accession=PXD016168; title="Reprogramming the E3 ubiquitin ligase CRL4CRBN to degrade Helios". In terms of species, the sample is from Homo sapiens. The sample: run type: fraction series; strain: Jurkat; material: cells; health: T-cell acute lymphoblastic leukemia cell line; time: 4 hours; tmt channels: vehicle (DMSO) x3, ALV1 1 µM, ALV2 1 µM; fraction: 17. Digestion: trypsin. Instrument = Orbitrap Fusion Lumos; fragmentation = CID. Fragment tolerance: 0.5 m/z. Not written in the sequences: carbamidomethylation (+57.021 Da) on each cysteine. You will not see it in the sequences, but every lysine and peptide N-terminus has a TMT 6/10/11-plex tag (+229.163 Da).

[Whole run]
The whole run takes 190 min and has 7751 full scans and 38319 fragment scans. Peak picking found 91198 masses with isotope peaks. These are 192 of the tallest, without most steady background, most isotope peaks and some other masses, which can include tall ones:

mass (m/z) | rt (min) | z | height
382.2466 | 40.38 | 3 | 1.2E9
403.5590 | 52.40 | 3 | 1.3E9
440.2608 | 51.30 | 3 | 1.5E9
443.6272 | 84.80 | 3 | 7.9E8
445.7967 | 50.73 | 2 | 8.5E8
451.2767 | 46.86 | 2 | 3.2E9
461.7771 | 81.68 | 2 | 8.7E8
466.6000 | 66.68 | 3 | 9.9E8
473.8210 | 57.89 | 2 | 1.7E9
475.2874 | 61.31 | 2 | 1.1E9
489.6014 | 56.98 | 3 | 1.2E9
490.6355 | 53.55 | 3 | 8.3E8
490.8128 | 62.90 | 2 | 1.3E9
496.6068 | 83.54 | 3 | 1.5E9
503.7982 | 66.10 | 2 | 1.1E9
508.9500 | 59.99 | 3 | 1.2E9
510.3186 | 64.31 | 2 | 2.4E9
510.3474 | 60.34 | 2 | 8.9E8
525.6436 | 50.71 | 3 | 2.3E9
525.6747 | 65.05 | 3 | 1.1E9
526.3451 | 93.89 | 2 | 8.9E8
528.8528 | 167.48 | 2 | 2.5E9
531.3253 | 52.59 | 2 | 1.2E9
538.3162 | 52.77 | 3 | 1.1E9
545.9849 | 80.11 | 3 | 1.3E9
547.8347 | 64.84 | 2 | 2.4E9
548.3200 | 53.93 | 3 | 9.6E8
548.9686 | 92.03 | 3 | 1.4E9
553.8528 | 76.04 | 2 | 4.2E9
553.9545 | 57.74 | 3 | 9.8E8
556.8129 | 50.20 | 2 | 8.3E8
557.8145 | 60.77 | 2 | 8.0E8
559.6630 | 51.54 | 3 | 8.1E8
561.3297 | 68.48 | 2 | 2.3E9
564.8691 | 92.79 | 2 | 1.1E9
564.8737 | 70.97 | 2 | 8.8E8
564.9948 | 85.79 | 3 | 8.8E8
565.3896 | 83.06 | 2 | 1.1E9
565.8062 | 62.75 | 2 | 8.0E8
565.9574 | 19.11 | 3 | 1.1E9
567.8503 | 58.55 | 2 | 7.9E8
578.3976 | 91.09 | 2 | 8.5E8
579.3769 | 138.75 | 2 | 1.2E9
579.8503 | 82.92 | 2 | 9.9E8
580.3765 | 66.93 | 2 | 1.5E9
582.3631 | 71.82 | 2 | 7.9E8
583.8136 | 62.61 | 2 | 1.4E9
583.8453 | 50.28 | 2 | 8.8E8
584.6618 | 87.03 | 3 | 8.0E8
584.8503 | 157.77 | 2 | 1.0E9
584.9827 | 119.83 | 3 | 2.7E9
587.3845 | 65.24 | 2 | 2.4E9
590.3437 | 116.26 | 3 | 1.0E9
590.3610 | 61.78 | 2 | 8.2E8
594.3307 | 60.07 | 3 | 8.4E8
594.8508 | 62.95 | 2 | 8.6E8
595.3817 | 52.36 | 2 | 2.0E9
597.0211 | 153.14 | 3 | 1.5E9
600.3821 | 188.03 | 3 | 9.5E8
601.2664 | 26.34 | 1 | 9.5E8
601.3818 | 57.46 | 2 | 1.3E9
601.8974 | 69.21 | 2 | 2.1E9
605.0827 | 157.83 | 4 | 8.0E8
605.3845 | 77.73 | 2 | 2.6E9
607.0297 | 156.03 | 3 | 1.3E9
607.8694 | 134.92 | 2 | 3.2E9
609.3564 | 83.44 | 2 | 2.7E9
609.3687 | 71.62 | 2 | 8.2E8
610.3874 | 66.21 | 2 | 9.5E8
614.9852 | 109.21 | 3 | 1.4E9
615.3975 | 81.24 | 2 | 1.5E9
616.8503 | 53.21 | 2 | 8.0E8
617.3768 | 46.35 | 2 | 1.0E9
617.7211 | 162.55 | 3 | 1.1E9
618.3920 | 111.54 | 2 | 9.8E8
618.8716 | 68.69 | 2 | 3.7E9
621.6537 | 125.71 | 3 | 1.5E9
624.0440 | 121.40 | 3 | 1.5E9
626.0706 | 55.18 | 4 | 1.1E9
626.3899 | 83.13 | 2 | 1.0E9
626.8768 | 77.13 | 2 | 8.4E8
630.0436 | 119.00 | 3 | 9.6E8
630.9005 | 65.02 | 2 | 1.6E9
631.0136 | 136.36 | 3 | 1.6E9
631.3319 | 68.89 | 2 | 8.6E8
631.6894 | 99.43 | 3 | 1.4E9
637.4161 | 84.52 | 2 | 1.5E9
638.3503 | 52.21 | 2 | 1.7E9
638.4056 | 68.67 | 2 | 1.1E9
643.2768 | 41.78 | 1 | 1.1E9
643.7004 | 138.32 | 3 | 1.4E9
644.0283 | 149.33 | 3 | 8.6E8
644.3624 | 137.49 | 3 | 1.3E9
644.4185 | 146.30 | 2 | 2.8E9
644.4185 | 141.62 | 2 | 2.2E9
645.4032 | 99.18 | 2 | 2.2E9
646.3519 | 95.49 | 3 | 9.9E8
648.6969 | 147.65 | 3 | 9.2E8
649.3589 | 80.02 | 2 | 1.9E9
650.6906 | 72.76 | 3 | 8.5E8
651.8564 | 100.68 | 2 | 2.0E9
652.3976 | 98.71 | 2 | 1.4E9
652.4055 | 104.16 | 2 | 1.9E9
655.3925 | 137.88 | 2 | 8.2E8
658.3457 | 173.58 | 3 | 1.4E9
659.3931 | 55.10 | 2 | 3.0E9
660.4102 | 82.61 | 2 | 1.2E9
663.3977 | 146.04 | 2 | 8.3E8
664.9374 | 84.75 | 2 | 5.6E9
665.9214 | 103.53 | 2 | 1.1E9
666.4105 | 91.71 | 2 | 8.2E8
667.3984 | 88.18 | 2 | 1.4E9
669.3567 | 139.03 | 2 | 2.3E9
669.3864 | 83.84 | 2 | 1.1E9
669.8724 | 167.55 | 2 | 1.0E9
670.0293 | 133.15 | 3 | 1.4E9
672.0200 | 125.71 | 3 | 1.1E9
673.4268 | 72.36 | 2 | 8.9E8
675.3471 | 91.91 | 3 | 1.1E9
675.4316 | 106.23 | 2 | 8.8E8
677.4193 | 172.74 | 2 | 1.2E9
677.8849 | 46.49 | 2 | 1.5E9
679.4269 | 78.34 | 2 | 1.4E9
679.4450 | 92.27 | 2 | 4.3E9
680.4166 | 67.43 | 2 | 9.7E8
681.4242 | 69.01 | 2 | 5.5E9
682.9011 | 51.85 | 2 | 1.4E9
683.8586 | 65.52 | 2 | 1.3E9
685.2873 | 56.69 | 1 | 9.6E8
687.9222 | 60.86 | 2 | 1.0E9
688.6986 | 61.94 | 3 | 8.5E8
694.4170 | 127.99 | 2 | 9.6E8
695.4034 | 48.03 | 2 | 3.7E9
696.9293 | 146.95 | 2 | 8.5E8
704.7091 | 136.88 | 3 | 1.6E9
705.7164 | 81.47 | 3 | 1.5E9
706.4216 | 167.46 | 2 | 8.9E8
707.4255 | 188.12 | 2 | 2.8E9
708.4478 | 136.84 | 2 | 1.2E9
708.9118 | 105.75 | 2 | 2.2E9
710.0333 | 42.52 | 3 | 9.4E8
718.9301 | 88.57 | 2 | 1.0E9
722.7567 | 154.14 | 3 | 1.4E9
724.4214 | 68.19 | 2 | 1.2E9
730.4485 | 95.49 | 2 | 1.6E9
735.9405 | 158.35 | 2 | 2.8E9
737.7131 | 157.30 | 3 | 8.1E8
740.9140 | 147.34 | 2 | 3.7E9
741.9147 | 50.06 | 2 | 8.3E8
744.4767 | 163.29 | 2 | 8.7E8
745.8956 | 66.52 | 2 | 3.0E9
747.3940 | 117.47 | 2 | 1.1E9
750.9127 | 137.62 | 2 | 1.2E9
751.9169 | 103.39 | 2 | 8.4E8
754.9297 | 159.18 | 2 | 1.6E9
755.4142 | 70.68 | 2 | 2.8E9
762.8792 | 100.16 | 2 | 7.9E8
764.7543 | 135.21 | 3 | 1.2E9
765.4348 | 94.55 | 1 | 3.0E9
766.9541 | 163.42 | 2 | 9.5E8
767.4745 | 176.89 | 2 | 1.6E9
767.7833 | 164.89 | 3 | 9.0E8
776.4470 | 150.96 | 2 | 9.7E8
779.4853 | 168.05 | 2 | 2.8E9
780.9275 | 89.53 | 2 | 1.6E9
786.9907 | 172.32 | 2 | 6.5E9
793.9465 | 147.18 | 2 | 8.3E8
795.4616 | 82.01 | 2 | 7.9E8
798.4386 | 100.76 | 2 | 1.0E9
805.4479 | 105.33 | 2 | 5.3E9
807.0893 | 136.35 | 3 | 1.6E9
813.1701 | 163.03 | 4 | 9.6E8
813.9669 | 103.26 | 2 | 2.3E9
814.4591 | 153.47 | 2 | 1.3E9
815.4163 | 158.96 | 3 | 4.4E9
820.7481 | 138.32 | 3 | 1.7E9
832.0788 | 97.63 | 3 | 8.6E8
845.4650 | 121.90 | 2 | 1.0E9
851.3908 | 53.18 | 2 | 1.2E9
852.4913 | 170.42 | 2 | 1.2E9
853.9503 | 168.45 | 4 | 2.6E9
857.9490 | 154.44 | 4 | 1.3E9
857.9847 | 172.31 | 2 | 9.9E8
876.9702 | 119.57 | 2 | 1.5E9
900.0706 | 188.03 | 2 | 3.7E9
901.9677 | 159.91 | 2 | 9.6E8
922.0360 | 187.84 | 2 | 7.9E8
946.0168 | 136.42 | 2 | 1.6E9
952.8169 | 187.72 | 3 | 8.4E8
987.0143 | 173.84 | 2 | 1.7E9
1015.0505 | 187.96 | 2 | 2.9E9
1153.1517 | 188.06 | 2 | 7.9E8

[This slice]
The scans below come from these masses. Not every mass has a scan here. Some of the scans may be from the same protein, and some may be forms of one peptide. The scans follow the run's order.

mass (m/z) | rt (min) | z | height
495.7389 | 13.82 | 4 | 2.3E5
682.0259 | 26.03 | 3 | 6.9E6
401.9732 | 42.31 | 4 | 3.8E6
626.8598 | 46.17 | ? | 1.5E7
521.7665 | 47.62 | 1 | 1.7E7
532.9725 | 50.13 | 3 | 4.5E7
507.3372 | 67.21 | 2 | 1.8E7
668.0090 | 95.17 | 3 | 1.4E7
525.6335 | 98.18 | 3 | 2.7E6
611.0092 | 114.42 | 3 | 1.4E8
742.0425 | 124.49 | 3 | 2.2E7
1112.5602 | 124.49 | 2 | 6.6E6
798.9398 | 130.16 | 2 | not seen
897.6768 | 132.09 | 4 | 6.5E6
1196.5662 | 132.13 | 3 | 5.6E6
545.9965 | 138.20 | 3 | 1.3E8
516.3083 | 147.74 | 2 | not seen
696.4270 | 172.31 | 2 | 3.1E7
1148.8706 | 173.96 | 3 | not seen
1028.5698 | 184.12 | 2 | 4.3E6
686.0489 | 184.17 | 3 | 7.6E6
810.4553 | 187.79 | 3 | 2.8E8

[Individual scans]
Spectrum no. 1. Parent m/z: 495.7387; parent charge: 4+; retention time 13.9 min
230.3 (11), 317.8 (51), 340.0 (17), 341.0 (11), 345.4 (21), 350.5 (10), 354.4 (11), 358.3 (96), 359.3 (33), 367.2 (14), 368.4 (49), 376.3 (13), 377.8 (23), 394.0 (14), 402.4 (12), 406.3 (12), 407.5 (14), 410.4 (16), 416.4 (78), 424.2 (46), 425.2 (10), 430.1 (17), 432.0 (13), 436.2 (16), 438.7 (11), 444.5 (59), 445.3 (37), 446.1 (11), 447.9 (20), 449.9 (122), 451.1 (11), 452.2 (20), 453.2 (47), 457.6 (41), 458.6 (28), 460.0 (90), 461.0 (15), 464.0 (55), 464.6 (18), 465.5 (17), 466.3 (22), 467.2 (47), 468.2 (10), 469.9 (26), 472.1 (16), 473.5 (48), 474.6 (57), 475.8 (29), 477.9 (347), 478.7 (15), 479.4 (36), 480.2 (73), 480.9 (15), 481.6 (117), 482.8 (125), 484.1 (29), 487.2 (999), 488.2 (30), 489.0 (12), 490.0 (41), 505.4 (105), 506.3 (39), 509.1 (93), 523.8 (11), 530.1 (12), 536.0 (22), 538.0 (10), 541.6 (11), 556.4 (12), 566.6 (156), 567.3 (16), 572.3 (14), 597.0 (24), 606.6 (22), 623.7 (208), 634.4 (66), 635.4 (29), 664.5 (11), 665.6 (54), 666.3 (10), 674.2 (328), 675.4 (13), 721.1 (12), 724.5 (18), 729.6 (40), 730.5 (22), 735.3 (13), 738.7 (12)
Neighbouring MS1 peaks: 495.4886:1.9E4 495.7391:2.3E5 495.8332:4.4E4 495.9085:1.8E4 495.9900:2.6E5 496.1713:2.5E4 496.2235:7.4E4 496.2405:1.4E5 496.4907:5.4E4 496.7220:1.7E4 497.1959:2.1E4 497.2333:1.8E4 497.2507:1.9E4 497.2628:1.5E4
Plausible peptides:
- QFETNDQCRPYHR	0.98
Source protein: Sulfate transporter (SLC26A2, P50443)
Ion assignments:
674.2 → y10^2+
623.7 → y9^2+
566.6 → y8^2+
482.8 → b6^2+
449.9 → y10^3+
505.4 → b2
358.3 → b1
509.1 → y7^2+
634.4 → b3
506.3 → b2 iso1
359.3 → b1 iso1
635.4 → b3 iso1

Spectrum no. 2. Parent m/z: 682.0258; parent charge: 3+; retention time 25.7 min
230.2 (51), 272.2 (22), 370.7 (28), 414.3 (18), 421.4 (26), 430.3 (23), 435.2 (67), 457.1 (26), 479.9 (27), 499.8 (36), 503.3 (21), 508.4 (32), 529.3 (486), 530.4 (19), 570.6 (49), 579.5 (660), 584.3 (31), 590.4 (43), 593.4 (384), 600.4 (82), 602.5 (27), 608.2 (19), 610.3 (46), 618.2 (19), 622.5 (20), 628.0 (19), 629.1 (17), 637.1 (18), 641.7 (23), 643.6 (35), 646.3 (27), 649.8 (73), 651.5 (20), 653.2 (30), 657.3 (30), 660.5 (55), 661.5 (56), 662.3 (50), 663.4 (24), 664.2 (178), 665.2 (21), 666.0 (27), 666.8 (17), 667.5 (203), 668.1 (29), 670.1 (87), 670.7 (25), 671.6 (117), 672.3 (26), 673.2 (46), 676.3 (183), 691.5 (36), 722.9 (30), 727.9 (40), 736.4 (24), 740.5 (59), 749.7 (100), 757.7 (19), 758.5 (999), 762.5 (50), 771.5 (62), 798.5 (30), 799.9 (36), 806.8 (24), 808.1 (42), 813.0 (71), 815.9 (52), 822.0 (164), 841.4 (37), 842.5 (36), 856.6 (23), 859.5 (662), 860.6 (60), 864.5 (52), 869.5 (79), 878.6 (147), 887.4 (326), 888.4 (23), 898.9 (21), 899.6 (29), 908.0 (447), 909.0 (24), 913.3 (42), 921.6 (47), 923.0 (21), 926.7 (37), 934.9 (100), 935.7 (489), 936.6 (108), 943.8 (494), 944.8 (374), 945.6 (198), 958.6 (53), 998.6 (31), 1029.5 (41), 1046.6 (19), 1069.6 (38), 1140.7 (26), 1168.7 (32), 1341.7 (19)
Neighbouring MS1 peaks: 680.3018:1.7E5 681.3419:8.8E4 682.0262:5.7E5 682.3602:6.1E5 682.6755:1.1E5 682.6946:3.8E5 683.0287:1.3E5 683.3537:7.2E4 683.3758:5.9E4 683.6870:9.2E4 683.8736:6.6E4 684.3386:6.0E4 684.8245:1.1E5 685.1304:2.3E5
Plausible peptides:
- PSDAASEAARPATSTLNR	0.99
Source protein: Eukaryotic translation initiation factor 4 gamma 1 (EIF4G1, Q04637)
Ion assignments:
758.5 → y15^2+ or b6
859.5 → y8
579.5 → y11^2+
935.7 → b17^2+
529.3 → b3
593.4 → b10^2+
887.4 → b7
676.3 → parent-18^3+
822.0 → b15^2+
878.6 → b16^2+
671.6 → b5
749.7 → y15-18^2+
600.4 → b4
771.5 → b14^2+
860.6 → y8 iso1
740.5 → b6-18
958.6 → b8
762.5 → y7
590.4 → y5
691.5 → y6
508.4 → y9^2+
722.9 → y14^2+
888.4 → b7 iso1
272.2 → y2-17
503.3 → y4
530.4 → b3 iso1
414.3 → b2

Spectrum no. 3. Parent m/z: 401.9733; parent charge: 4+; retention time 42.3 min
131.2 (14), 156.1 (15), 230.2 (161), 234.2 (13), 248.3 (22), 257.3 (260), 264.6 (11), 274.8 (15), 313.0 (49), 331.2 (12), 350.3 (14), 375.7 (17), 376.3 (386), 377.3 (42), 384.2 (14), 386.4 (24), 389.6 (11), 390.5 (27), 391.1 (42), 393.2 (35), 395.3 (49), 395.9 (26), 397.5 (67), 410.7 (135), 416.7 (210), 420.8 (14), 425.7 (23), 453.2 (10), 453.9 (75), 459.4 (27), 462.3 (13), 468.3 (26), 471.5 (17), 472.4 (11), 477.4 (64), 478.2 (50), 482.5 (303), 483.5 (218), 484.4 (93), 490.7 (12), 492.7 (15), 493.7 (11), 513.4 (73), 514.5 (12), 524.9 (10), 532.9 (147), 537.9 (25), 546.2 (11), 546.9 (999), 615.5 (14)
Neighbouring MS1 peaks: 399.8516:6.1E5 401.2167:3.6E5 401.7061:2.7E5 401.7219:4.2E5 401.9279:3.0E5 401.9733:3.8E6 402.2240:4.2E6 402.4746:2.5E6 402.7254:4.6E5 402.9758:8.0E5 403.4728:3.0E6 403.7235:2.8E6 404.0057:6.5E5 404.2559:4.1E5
Plausible peptides: not identified

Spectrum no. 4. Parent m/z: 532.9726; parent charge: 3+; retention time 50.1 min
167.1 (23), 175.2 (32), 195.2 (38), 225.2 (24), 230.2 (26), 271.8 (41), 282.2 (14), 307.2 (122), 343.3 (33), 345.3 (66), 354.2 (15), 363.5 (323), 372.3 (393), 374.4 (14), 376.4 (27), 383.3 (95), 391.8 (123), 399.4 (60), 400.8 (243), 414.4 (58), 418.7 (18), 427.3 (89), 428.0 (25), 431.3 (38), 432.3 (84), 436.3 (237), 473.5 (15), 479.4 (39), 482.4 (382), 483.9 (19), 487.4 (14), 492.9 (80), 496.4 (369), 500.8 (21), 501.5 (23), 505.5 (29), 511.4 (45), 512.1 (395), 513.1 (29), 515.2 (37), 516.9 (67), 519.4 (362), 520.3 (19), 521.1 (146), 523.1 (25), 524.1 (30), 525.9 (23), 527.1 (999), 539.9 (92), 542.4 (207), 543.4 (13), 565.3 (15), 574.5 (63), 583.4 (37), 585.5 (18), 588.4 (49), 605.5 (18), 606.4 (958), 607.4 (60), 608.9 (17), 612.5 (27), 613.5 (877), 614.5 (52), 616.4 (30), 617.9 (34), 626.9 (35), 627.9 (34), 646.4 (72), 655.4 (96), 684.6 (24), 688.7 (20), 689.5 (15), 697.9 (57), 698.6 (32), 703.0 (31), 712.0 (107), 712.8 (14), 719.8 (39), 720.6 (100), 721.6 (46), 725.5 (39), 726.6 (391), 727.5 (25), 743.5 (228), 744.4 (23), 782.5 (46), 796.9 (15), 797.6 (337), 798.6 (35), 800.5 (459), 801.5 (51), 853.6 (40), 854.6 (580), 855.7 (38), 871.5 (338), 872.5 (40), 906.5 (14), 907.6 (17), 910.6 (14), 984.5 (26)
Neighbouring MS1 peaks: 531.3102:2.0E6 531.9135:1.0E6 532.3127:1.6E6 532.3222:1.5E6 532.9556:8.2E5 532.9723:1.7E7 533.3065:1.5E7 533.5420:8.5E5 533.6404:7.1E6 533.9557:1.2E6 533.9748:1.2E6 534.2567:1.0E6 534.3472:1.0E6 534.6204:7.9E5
Plausible peptides:
- LAQALAGHSSSGLR	0.99
Source protein: Capping protein, Arp2/3 and myosin-I linker protein 2 (CARMIL2, Q6F5E8)
Ion assignments:
527.1 → parent-18^3+
606.4 → y6
613.5 → b4
854.6 → b7
800.5 → y8
372.3 → y7^2+
726.6 → b5
496.4 → b8^2+
519.4 → y5
871.5 → y9
797.6 → b6
400.8 → y8^2+
436.3 → y9^2+
743.5 → y7
542.4 → b3
391.8 → y8-18^2+
307.2 → b4^2+
712.0 → b13^2+
655.4 → b12^2+
539.9 → b9^2+
427.3 → y9-18^2+
432.3 → y4
492.9 → y10^2+
345.3 → y3
607.4 → y6 iso1
614.5 → b4 iso1
801.5 → y8 iso1
588.4 → y6-18
872.5 → y9 iso1
855.7 → b7 iso1
798.6 → b6 iso1
343.3 → b1
175.2 → y1
984.5 → y10
727.5 → b5 iso1
744.4 → y7 iso1
520.3 → y5 iso1
543.4 → b3 iso1

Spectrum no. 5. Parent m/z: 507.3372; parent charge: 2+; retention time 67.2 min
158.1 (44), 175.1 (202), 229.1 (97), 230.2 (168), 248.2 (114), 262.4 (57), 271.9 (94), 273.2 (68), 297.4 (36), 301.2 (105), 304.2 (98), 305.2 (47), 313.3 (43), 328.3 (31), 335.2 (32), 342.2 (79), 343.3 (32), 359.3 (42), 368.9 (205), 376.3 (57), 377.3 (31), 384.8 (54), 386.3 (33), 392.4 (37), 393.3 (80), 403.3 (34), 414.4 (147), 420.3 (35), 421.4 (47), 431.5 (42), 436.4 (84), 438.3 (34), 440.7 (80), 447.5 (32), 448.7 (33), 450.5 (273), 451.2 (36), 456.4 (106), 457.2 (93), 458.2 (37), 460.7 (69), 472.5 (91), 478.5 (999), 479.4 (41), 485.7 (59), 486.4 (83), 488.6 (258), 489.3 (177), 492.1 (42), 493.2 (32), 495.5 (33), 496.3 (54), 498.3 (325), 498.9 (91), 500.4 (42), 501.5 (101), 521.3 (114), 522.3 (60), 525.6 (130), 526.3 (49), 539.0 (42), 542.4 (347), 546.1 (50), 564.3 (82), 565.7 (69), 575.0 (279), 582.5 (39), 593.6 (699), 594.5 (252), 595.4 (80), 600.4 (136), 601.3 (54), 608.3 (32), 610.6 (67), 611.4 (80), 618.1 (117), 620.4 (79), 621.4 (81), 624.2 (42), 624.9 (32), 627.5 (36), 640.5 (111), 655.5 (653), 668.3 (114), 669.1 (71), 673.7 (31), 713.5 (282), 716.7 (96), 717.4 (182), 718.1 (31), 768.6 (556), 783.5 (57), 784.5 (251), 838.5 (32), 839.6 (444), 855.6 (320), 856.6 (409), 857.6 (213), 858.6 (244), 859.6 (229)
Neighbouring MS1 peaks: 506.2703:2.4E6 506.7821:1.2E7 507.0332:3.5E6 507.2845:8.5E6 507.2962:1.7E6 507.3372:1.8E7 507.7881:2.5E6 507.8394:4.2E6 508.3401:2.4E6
Plausible peptides:
- ALQIIAR	0.45
- AIQLIAR	0.45
- ALQLLAR	0.05
Source protein: RNA polymerase I-specific transcription initiation factor RRN3 (RRN3, Q9NYV6) (or a close relative)
Ion assignments (top candidate):
655.5 → b4
768.6 → b5
839.6 → b6
542.4 → b3
498.3 → parent-18^2+
713.5 → y6
175.1 → y1
414.4 → b2
600.4 → y5
301.2 → b1
472.5 → y4
342.2 → y3-17
273.2 → a1
601.3 → y5 iso1
359.3 → y3
627.5 → a4
386.3 → a2

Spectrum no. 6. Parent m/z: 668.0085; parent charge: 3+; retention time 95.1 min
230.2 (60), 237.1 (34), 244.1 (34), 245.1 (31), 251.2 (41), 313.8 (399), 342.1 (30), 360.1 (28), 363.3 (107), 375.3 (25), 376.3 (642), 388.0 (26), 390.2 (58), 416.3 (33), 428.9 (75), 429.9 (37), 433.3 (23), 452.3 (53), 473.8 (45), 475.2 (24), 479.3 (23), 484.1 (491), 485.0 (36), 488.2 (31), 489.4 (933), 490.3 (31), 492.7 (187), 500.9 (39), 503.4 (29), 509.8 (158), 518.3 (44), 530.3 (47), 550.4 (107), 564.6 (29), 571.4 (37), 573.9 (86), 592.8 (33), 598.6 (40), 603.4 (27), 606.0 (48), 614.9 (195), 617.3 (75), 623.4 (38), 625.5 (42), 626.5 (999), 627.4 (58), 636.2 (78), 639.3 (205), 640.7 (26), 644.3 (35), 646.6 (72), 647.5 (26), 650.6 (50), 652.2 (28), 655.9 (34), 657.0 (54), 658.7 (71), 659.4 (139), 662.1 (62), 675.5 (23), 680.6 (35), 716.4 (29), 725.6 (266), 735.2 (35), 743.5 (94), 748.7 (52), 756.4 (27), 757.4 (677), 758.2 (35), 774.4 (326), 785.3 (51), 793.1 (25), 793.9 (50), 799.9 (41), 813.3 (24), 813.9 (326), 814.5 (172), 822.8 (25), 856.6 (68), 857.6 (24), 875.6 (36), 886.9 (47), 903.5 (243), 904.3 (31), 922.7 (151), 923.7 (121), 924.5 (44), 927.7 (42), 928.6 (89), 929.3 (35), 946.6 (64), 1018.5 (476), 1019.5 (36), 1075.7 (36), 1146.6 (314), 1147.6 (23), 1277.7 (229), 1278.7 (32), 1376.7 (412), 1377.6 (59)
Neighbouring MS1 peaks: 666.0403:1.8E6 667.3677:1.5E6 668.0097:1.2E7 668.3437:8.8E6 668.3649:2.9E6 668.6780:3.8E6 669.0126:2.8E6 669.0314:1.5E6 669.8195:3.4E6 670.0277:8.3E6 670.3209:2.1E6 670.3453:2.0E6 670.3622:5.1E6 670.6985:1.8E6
Plausible peptides:
- WNEDEDQMVHLK	0.99
Source protein: Dihydropyrimidine dehydrogenase [NADP(+)] (DPYD, Q12882)
Ion assignments:
626.5 → y3
489.4 → y2
757.4 → b10^2+
376.3 → y1
1018.5 → b6
1376.7 → b9
313.8 → y3^2+
813.9 → b11^2+
774.4 → b4
1146.6 → b7
725.6 → y4
903.5 → b5
1277.7 → b8
639.3 → b8^2+
614.9 → y8^2+
492.7 → y6^2+
509.8 → b6^2+
659.4 → b3
363.3 → y4^2+
550.4 → y7^2+
573.9 → b7^2+
856.6 → y5
1377.6 → b9 iso1
627.4 → y3 iso1
793.9 → y11^2+
530.3 → b2
1019.5 → b6 iso1
416.3 → b1
1278.7 → b8 iso1
904.3 → b5 iso1
490.3 → y2 iso1
756.4 → b4-18
857.6 → y5 iso1
1147.6 → b7 iso1

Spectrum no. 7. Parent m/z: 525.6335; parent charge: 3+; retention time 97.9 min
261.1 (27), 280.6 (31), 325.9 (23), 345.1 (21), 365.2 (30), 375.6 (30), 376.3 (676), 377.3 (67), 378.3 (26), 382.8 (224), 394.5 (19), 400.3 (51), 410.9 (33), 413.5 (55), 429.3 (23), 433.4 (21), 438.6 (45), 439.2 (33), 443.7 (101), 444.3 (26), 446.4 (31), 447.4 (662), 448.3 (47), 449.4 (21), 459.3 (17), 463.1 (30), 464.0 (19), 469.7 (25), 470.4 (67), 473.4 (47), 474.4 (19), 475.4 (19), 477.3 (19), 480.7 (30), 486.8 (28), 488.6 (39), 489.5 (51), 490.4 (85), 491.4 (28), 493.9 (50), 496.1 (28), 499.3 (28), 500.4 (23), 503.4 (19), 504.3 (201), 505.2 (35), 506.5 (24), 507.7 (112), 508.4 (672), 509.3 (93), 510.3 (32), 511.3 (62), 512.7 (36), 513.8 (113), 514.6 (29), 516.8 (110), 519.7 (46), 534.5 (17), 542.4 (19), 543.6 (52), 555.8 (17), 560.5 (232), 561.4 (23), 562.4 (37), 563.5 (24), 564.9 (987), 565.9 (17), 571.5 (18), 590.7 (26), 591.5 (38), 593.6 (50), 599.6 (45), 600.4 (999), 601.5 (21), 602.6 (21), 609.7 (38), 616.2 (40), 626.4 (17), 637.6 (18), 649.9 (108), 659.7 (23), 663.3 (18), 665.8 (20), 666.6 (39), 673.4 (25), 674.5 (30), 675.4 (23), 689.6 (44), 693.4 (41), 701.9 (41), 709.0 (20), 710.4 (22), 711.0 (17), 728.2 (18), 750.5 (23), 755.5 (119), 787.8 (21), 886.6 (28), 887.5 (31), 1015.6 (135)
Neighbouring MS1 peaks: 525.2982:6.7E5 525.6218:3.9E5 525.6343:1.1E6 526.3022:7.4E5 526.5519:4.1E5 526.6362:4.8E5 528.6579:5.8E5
Plausible peptides:
- AVPEEMELAK	0.99
Source protein: Dihydropyrimidine dehydrogenase [NADP(+)] (DPYD, Q12882)
Ion assignments:
600.4 → b9^2+
564.9 → b8^2+
376.3 → y1
508.4 → b7^2+
447.4 → y2
560.5 → y3
1015.6 → b7
755.5 → b5
443.7 → b6^2+
377.3 → y1 iso1
400.3 → b2
448.3 → y2 iso1
689.6 → y4
886.6 → b6
561.4 → y3 iso1
626.4 → b4

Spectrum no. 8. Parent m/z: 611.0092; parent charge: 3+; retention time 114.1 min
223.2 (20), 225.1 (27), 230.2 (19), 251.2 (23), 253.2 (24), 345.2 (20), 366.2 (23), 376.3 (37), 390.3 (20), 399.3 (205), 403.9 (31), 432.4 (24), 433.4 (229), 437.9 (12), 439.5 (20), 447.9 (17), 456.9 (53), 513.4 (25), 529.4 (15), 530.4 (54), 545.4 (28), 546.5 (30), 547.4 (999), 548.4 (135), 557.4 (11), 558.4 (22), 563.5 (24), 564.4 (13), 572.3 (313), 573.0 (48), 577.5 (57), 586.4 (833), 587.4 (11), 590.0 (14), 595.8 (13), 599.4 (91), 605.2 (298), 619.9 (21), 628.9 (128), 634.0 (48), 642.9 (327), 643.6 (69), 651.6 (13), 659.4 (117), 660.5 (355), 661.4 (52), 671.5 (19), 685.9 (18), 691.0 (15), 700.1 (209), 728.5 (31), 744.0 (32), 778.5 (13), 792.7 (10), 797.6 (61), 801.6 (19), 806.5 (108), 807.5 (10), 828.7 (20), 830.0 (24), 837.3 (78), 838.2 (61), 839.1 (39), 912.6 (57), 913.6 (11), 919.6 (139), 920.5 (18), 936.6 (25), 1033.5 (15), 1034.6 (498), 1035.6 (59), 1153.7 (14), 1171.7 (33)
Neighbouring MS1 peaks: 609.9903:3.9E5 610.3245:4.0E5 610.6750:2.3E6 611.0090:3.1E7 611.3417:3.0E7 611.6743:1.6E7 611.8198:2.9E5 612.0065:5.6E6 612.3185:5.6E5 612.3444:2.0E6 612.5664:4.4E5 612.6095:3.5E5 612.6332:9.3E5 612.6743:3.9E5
Plausible peptides:
- DSINFLDHINGK	0.99
Source protein: Zinc finger matrin-type protein 2 (ZMAT2, Q96NC0)
Ion assignments:
547.4 → y3
586.4 → b8^2+
1034.6 → b7
660.5 → y4
642.9 → b9^2+
605.2 → parent-18^3+
433.4 → y2
700.1 → b10^2+
399.3 → y5^2+
919.6 → b6
548.4 → y3 iso1
659.4 → b4
806.5 → b5
797.6 → y5
1035.6 → b7 iso1
912.6 → y6
530.4 → y3-17
456.9 → y6^2+
661.4 → y4 iso1
634.0 → b9-18^2+
376.3 → y1
1171.7 → b8
744.0 → y11^2+
728.5 → b11^2+
545.4 → b3
513.4 → y7^2+
432.4 → b2
920.5 → b6 iso1
913.6 → y6 iso1
807.5 → b5 iso1

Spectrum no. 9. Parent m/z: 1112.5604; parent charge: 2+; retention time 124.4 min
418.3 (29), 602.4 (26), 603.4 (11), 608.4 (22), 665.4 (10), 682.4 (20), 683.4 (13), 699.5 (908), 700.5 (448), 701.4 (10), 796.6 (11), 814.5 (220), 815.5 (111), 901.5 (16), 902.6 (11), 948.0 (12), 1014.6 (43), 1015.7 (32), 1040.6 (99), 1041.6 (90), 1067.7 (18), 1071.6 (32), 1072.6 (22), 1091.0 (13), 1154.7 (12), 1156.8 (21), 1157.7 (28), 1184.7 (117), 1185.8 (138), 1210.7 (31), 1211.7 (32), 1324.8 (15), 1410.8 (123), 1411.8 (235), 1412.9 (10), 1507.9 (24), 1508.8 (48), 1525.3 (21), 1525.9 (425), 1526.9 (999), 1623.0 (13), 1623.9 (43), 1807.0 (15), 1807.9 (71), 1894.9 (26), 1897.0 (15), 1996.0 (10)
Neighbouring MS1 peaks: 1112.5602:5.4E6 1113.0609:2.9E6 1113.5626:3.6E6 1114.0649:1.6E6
Plausible peptides:
- TSPSPDSLGLPEDPCLGPR	0.99
Source protein: Capping protein, Arp2/3 and myosin-I linker protein 2 (CARMIL2, Q6F5E8)
Ion assignments:
699.5 → y6 or b5
1525.9 → y14
814.5 → y7 or b6
1410.8 → y13 or b12
1184.7 → b10
1040.6 → y9
1014.6 → b8
1015.7 → b8 iso1
1071.6 → b9
1210.7 → y11
418.3 → b2
1072.6 → b9 iso1
1156.8 → a10
901.5 → b7
902.6 → b7 iso1

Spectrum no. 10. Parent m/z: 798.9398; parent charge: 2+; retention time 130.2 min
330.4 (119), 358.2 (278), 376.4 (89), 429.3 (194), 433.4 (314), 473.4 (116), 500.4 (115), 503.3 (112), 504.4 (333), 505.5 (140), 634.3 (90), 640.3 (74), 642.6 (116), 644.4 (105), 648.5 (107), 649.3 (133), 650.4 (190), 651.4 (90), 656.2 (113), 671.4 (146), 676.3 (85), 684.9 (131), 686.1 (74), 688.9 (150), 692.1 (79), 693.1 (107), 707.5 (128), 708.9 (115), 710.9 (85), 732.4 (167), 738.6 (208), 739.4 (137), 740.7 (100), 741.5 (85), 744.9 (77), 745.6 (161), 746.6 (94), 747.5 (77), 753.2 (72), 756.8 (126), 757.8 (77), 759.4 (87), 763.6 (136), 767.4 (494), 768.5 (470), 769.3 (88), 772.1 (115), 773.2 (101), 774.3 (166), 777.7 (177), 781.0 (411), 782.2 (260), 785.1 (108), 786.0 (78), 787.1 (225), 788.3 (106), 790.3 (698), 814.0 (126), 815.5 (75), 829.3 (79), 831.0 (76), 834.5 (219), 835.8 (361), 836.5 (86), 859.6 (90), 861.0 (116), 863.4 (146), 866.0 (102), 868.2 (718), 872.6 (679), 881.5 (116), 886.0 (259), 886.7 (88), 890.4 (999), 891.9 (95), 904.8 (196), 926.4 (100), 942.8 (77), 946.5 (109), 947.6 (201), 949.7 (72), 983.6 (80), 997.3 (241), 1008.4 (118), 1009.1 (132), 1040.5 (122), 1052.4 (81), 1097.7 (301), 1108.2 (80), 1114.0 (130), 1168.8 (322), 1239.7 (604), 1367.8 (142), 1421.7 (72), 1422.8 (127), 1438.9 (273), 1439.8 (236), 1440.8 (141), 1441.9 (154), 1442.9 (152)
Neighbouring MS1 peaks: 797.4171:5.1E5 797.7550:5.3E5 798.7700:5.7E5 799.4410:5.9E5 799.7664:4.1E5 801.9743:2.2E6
Plausible peptides:
- QAAGNYIGSFLAR	0.99
Source protein: RNA polymerase I-specific transcription initiation factor RRN3 (RRN3, Q9NYV6) (or a close relative)
Ion assignments:
790.3 → parent-18^2+
1239.7 → y12
1168.8 → y11
1097.7 → y10
358.2 → b1
834.5 → b6
947.6 → b7
429.3 → b2
650.4 → y6
671.4 → b5
763.6 → y7
1422.8 → b12
1040.5 → y9
330.4 → a1
500.4 → b3
926.4 → y8
651.4 → y6 iso1

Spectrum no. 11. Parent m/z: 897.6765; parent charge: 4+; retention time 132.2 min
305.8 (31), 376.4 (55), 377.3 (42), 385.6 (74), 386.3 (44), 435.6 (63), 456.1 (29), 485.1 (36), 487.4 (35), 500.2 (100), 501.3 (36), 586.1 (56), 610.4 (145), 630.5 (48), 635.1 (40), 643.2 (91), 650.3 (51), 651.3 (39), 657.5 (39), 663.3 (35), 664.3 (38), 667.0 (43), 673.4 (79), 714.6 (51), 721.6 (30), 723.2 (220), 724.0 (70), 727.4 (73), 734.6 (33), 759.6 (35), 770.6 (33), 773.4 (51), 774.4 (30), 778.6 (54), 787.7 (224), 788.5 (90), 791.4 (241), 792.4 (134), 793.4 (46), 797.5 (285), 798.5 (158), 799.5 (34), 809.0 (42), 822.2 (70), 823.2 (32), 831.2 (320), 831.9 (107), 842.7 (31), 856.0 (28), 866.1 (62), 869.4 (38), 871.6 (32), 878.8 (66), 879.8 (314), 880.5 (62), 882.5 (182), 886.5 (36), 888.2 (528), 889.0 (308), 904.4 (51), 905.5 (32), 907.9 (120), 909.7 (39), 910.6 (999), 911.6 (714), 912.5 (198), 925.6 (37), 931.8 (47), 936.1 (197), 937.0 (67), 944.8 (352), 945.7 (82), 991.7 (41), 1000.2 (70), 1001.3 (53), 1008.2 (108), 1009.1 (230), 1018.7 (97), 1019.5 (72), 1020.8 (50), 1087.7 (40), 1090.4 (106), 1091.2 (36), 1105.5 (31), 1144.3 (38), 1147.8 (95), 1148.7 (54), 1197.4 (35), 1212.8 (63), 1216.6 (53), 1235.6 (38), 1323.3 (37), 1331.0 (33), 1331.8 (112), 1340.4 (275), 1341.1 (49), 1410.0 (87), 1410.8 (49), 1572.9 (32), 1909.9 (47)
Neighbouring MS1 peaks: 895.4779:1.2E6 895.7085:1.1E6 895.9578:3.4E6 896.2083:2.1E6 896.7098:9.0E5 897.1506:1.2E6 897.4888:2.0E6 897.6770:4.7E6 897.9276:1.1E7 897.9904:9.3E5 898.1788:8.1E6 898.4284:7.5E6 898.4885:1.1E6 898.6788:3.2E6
Plausible peptides:
- EQYFIPGTEDYQLNSECNSDVVCPHK	0.99
Source protein: Slit homolog 1 protein (SLIT1, O75093)
Ion assignments:
910.6 → b5
911.6 → b5 iso1
888.2 → y13^2+
944.8 → y14^2+
831.2 → y12^2+
797.5 → b4
787.7 → y11^2+
723.2 → y10^2+
882.5 → a5
798.5 → b4 iso1
610.4 → y3
907.9 → b13^2+
1008.2 → b15^2+
1090.4 → y16^2+
1147.8 → y17^2+
643.2 → y9^2+
1410.0 → b22^2+
376.4 → y1
650.3 → b3
869.4 → y5
487.4 → b2
770.6 → y4
1572.9 → b11
305.8 → y3^2+

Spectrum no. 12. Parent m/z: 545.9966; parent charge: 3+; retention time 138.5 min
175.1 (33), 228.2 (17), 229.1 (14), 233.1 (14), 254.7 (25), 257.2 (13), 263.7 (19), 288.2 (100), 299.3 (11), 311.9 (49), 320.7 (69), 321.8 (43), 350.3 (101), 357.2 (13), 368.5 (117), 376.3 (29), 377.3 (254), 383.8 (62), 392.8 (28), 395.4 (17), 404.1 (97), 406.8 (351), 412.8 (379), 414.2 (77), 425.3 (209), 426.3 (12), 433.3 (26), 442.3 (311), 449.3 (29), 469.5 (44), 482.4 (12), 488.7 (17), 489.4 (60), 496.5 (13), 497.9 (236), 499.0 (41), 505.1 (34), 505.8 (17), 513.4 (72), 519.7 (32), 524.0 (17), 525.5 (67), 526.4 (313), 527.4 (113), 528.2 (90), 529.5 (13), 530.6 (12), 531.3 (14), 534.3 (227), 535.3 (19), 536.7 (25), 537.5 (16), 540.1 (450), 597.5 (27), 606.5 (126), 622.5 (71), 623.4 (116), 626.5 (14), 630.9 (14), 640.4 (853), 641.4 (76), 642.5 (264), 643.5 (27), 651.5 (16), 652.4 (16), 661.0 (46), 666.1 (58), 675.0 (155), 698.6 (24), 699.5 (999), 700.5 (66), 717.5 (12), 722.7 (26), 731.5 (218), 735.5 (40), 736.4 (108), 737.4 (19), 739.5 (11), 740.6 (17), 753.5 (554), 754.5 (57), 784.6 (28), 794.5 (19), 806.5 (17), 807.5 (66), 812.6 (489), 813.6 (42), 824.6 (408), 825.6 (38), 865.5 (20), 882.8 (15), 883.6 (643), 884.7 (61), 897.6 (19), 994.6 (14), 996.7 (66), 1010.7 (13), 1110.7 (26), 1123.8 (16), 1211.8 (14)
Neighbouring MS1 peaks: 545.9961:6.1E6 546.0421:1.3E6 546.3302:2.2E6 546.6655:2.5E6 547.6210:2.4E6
Plausible peptides:
- ALLDGLALNTHLR	0.99
Source protein: Capping protein, Arp2/3 and myosin-I linker protein 2 (CARMIL2, Q6F5E8)
Ion assignments:
699.5 → b5
640.4 → y5
883.6 → b7
753.5 → y6
812.6 → b6
540.1 → parent-18^3+
824.6 → y7
412.8 → y7^2+
406.8 → b6^2+
526.4 → y4
442.3 → b7^2+
642.5 → b4
377.3 → y6^2+
497.9 → y9^2+
731.5 → b12^2+
425.3 → y3
675.0 → b11^2+
606.5 → b10^2+
368.5 → y6-18^2+
623.4 → y5-17
736.4 → y6-17
350.3 → b5^2+
288.2 → y2
404.1 → y7-18^2+
414.2 → b2
641.4 → y5 iso1
622.5 → y5-18
320.7 → y5^2+
700.5 → b5 iso1
996.7 → b8
807.5 → y7-17
884.7 → b7 iso1
666.1 → b11-18^2+
754.5 → y6 iso1
469.5 → y8^2+
813.6 → b6 iso1
735.5 → y6-18
825.6 → y7 iso1
175.1 → y1
643.5 → b4 iso1
597.5 → b10-18^2+
433.3 → b7-18^2+
1110.7 → b9
737.4 → y6-17 iso1
426.3 → y3 iso1

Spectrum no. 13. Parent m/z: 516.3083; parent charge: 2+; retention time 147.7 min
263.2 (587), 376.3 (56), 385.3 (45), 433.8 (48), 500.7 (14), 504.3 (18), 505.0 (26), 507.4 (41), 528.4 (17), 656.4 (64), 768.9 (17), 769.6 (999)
Plausible peptides:
- QAVQIPF	0.98
Source protein: Dihydropyrimidine dehydrogenase [NADP(+)] (DPYD, Q12882)
Ion assignments:
769.6 → b5
263.2 → y2
656.4 → b4
376.3 → y3
507.4 → parent-18^2+
504.3 → y4
528.4 → b3

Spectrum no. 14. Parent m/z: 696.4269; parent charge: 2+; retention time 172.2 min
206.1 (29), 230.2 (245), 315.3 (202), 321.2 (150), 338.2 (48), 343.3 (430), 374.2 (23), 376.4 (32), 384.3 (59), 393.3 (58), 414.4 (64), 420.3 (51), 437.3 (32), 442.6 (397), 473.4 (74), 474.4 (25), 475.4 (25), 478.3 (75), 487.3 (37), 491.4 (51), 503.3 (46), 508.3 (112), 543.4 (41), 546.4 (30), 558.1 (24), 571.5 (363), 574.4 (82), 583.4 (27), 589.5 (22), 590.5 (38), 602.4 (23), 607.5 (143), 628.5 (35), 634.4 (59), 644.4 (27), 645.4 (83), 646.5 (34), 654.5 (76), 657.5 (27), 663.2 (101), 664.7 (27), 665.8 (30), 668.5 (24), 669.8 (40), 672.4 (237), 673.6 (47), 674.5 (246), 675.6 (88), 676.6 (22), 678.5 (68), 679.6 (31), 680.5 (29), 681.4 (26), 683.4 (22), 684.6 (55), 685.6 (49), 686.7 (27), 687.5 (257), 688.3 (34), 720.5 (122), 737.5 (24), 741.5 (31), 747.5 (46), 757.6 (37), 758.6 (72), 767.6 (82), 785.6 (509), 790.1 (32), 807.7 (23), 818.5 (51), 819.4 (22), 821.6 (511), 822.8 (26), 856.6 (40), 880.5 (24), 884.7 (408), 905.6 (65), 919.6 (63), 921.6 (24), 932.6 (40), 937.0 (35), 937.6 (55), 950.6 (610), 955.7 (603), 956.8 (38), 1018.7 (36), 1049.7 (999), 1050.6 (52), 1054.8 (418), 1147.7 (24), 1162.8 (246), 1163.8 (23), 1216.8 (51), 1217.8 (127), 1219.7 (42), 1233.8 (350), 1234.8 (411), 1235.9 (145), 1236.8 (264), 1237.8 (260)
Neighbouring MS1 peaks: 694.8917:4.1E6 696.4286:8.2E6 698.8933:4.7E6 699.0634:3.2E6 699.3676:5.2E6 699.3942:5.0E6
Plausible peptides:
- LVETLVAVYR	0.99
Source protein: Alsin (ALS2, Q96Q42)
Ion assignments:
1049.7 → y9
950.6 → y8
955.7 → b7
821.6 → y7
785.6 → b5
343.3 → b1
1054.8 → b8
884.7 → b6
442.6 → b2
571.5 → b3
687.5 → parent-18^2+
672.4 → b4
315.3 → a1
321.2 → y2-17
607.5 → y5
1217.8 → b9
720.5 → y6
508.3 → y4
767.6 → b5-18
654.5 → b4-18
414.4 → a2
1050.6 → y9 iso1
420.3 → y3-17
491.4 → y4-17
338.2 → y2
673.6 → b4 iso1
543.4 → a3
932.6 → y8-18
956.8 → b7 iso1
590.5 → y5-17
757.6 → a5
437.3 → y3

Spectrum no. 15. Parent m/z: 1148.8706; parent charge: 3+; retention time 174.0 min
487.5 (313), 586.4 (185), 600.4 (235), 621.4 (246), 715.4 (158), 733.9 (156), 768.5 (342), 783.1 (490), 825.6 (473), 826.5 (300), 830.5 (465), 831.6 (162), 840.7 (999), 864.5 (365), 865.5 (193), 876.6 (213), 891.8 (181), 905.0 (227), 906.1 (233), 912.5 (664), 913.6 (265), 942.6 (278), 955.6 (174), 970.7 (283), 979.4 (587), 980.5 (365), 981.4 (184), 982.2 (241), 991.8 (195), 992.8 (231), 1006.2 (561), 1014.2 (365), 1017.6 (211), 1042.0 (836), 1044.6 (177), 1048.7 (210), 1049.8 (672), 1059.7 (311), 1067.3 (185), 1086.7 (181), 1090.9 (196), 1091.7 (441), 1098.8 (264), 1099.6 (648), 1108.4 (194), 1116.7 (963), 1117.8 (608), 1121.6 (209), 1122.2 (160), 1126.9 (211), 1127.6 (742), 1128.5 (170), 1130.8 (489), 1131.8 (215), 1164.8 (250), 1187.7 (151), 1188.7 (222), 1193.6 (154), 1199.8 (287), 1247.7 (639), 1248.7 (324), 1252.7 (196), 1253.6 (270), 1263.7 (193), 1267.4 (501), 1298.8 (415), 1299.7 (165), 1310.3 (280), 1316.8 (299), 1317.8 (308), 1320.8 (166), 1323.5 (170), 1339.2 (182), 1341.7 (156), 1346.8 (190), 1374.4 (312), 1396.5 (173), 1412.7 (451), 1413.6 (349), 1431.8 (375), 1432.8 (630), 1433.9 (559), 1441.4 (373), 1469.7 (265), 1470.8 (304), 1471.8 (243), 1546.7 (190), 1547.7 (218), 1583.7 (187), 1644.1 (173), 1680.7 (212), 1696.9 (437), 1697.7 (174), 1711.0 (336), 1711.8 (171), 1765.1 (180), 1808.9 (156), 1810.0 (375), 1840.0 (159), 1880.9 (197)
Plausible peptides: no peptide assigned

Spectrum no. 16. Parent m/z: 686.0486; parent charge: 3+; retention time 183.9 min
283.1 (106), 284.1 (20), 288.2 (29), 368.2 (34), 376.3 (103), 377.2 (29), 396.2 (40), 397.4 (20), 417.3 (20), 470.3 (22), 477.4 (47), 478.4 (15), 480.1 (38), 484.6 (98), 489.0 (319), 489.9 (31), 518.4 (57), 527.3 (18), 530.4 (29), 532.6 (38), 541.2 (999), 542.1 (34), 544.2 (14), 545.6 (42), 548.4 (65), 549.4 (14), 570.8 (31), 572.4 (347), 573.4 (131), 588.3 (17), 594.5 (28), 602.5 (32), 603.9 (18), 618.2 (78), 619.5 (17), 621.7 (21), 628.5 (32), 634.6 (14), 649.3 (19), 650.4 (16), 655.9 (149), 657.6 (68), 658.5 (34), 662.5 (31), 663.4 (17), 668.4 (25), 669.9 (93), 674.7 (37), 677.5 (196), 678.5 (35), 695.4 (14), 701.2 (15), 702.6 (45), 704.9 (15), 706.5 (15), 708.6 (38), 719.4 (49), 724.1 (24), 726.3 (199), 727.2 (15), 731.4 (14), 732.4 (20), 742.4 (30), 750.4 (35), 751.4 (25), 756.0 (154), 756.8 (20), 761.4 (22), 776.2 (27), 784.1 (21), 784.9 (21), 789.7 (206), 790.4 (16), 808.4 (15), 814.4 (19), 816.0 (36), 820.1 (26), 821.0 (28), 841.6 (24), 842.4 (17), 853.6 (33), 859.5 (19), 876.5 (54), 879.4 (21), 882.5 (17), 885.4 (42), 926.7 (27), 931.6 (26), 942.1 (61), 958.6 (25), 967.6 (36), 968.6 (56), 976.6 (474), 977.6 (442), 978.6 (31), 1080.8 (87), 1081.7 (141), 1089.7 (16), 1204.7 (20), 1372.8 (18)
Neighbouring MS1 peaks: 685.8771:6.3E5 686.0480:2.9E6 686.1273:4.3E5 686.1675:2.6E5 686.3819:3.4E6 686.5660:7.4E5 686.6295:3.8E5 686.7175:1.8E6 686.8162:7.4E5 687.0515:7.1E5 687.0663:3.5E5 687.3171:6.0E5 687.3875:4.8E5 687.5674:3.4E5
Plausible peptides:
- GLTAIPANLPETMTEIR	0.99
Source protein: Slit homolog 1 protein (SLIT1, O75093)
Ion assignments:
541.2 → b9^2+
976.6 → y8
572.4 → b4
489.0 → y8^2+
677.5 → y12-18^2+
573.4 → b4 iso1
484.6 → b8^2+
1080.8 → b9
518.4 → y4
545.6 → y9^2+
967.6 → b8
750.4 → y6
853.6 → b7
602.5 → y10^2+
288.2 → y2
417.3 → y3

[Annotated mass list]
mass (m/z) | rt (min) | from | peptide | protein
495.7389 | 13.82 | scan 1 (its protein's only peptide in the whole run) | QFETNDQCRPYHR | SLC26A2 (rests on one peptide)
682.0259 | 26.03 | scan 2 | PSDAASEAARPATSTLNR | EIF4G1
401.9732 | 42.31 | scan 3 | unlabelled | -
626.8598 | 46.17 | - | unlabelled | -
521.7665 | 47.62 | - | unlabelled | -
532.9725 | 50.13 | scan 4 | LAQALAGHSSSGLR | CARMIL2
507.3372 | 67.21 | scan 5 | ALQIIAR (I or L uncertain) | RRN3 (or a close relative)
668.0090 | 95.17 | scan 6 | WNEDEDQMVHLK | DPYD
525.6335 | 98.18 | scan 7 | AVPEEMELAK | DPYD
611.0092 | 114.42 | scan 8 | DSINFLDHINGK | ZMAT2
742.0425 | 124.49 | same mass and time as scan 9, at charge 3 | TSPSPDSLGLPEDPCLGPR | CARMIL2
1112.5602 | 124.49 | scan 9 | TSPSPDSLGLPEDPCLGPR | CARMIL2
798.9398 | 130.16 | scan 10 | QAAGNYIGSFLAR | RRN3 (or a close relative)
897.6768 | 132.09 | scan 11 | EQYFIPGTEDYQLNSECNSDVVCPHK | SLIT1
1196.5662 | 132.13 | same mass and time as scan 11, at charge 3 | EQYFIPGTEDYQLNSECNSDVVCPHK | SLIT1
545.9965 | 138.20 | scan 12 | ALLDGLALNTHLR | CARMIL2
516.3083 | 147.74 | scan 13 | QAVQIPF | DPYD
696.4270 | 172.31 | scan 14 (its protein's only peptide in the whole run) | LVETLVAVYR | ALS2 (rests on one peptide)
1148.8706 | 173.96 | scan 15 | unlabelled | -
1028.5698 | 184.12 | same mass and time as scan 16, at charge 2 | GLTAIPANLPETMTEIR | SLIT1
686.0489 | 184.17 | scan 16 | GLTAIPANLPETMTEIR | SLIT1
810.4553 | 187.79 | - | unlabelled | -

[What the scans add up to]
- Scans 4, 9 and 12: 3 peptides of Capping protein, Arp2/3 and myosin-I linker protein 2 (CARMIL2, Q6F5E8). These scans cover residues 265-278, 481-493 and 1325-1343 of its 1435 residues.
- Scans 5 and 10: 2 peptides of RNA polymerase I-specific transcription initiation factor RRN3 (RRN3, Q9NYV6). These scans cover residues 189-195 and 401-413 of its 651 residues. Each could also come from a close relative.
- Scans 6, 7 and 13: 3 peptides of Dihydropyrimidine dehydrogenase [NADP(+)] (DPYD, Q12882). These scans cover residues 372-381, 419-430 and 700-706 of its 1025 residues.
- Scans 11 and 16: 2 peptides of Slit homolog 1 protein (SLIT1, O75093). These scans cover residues 299-315 and 491-516 of its 1534 residues.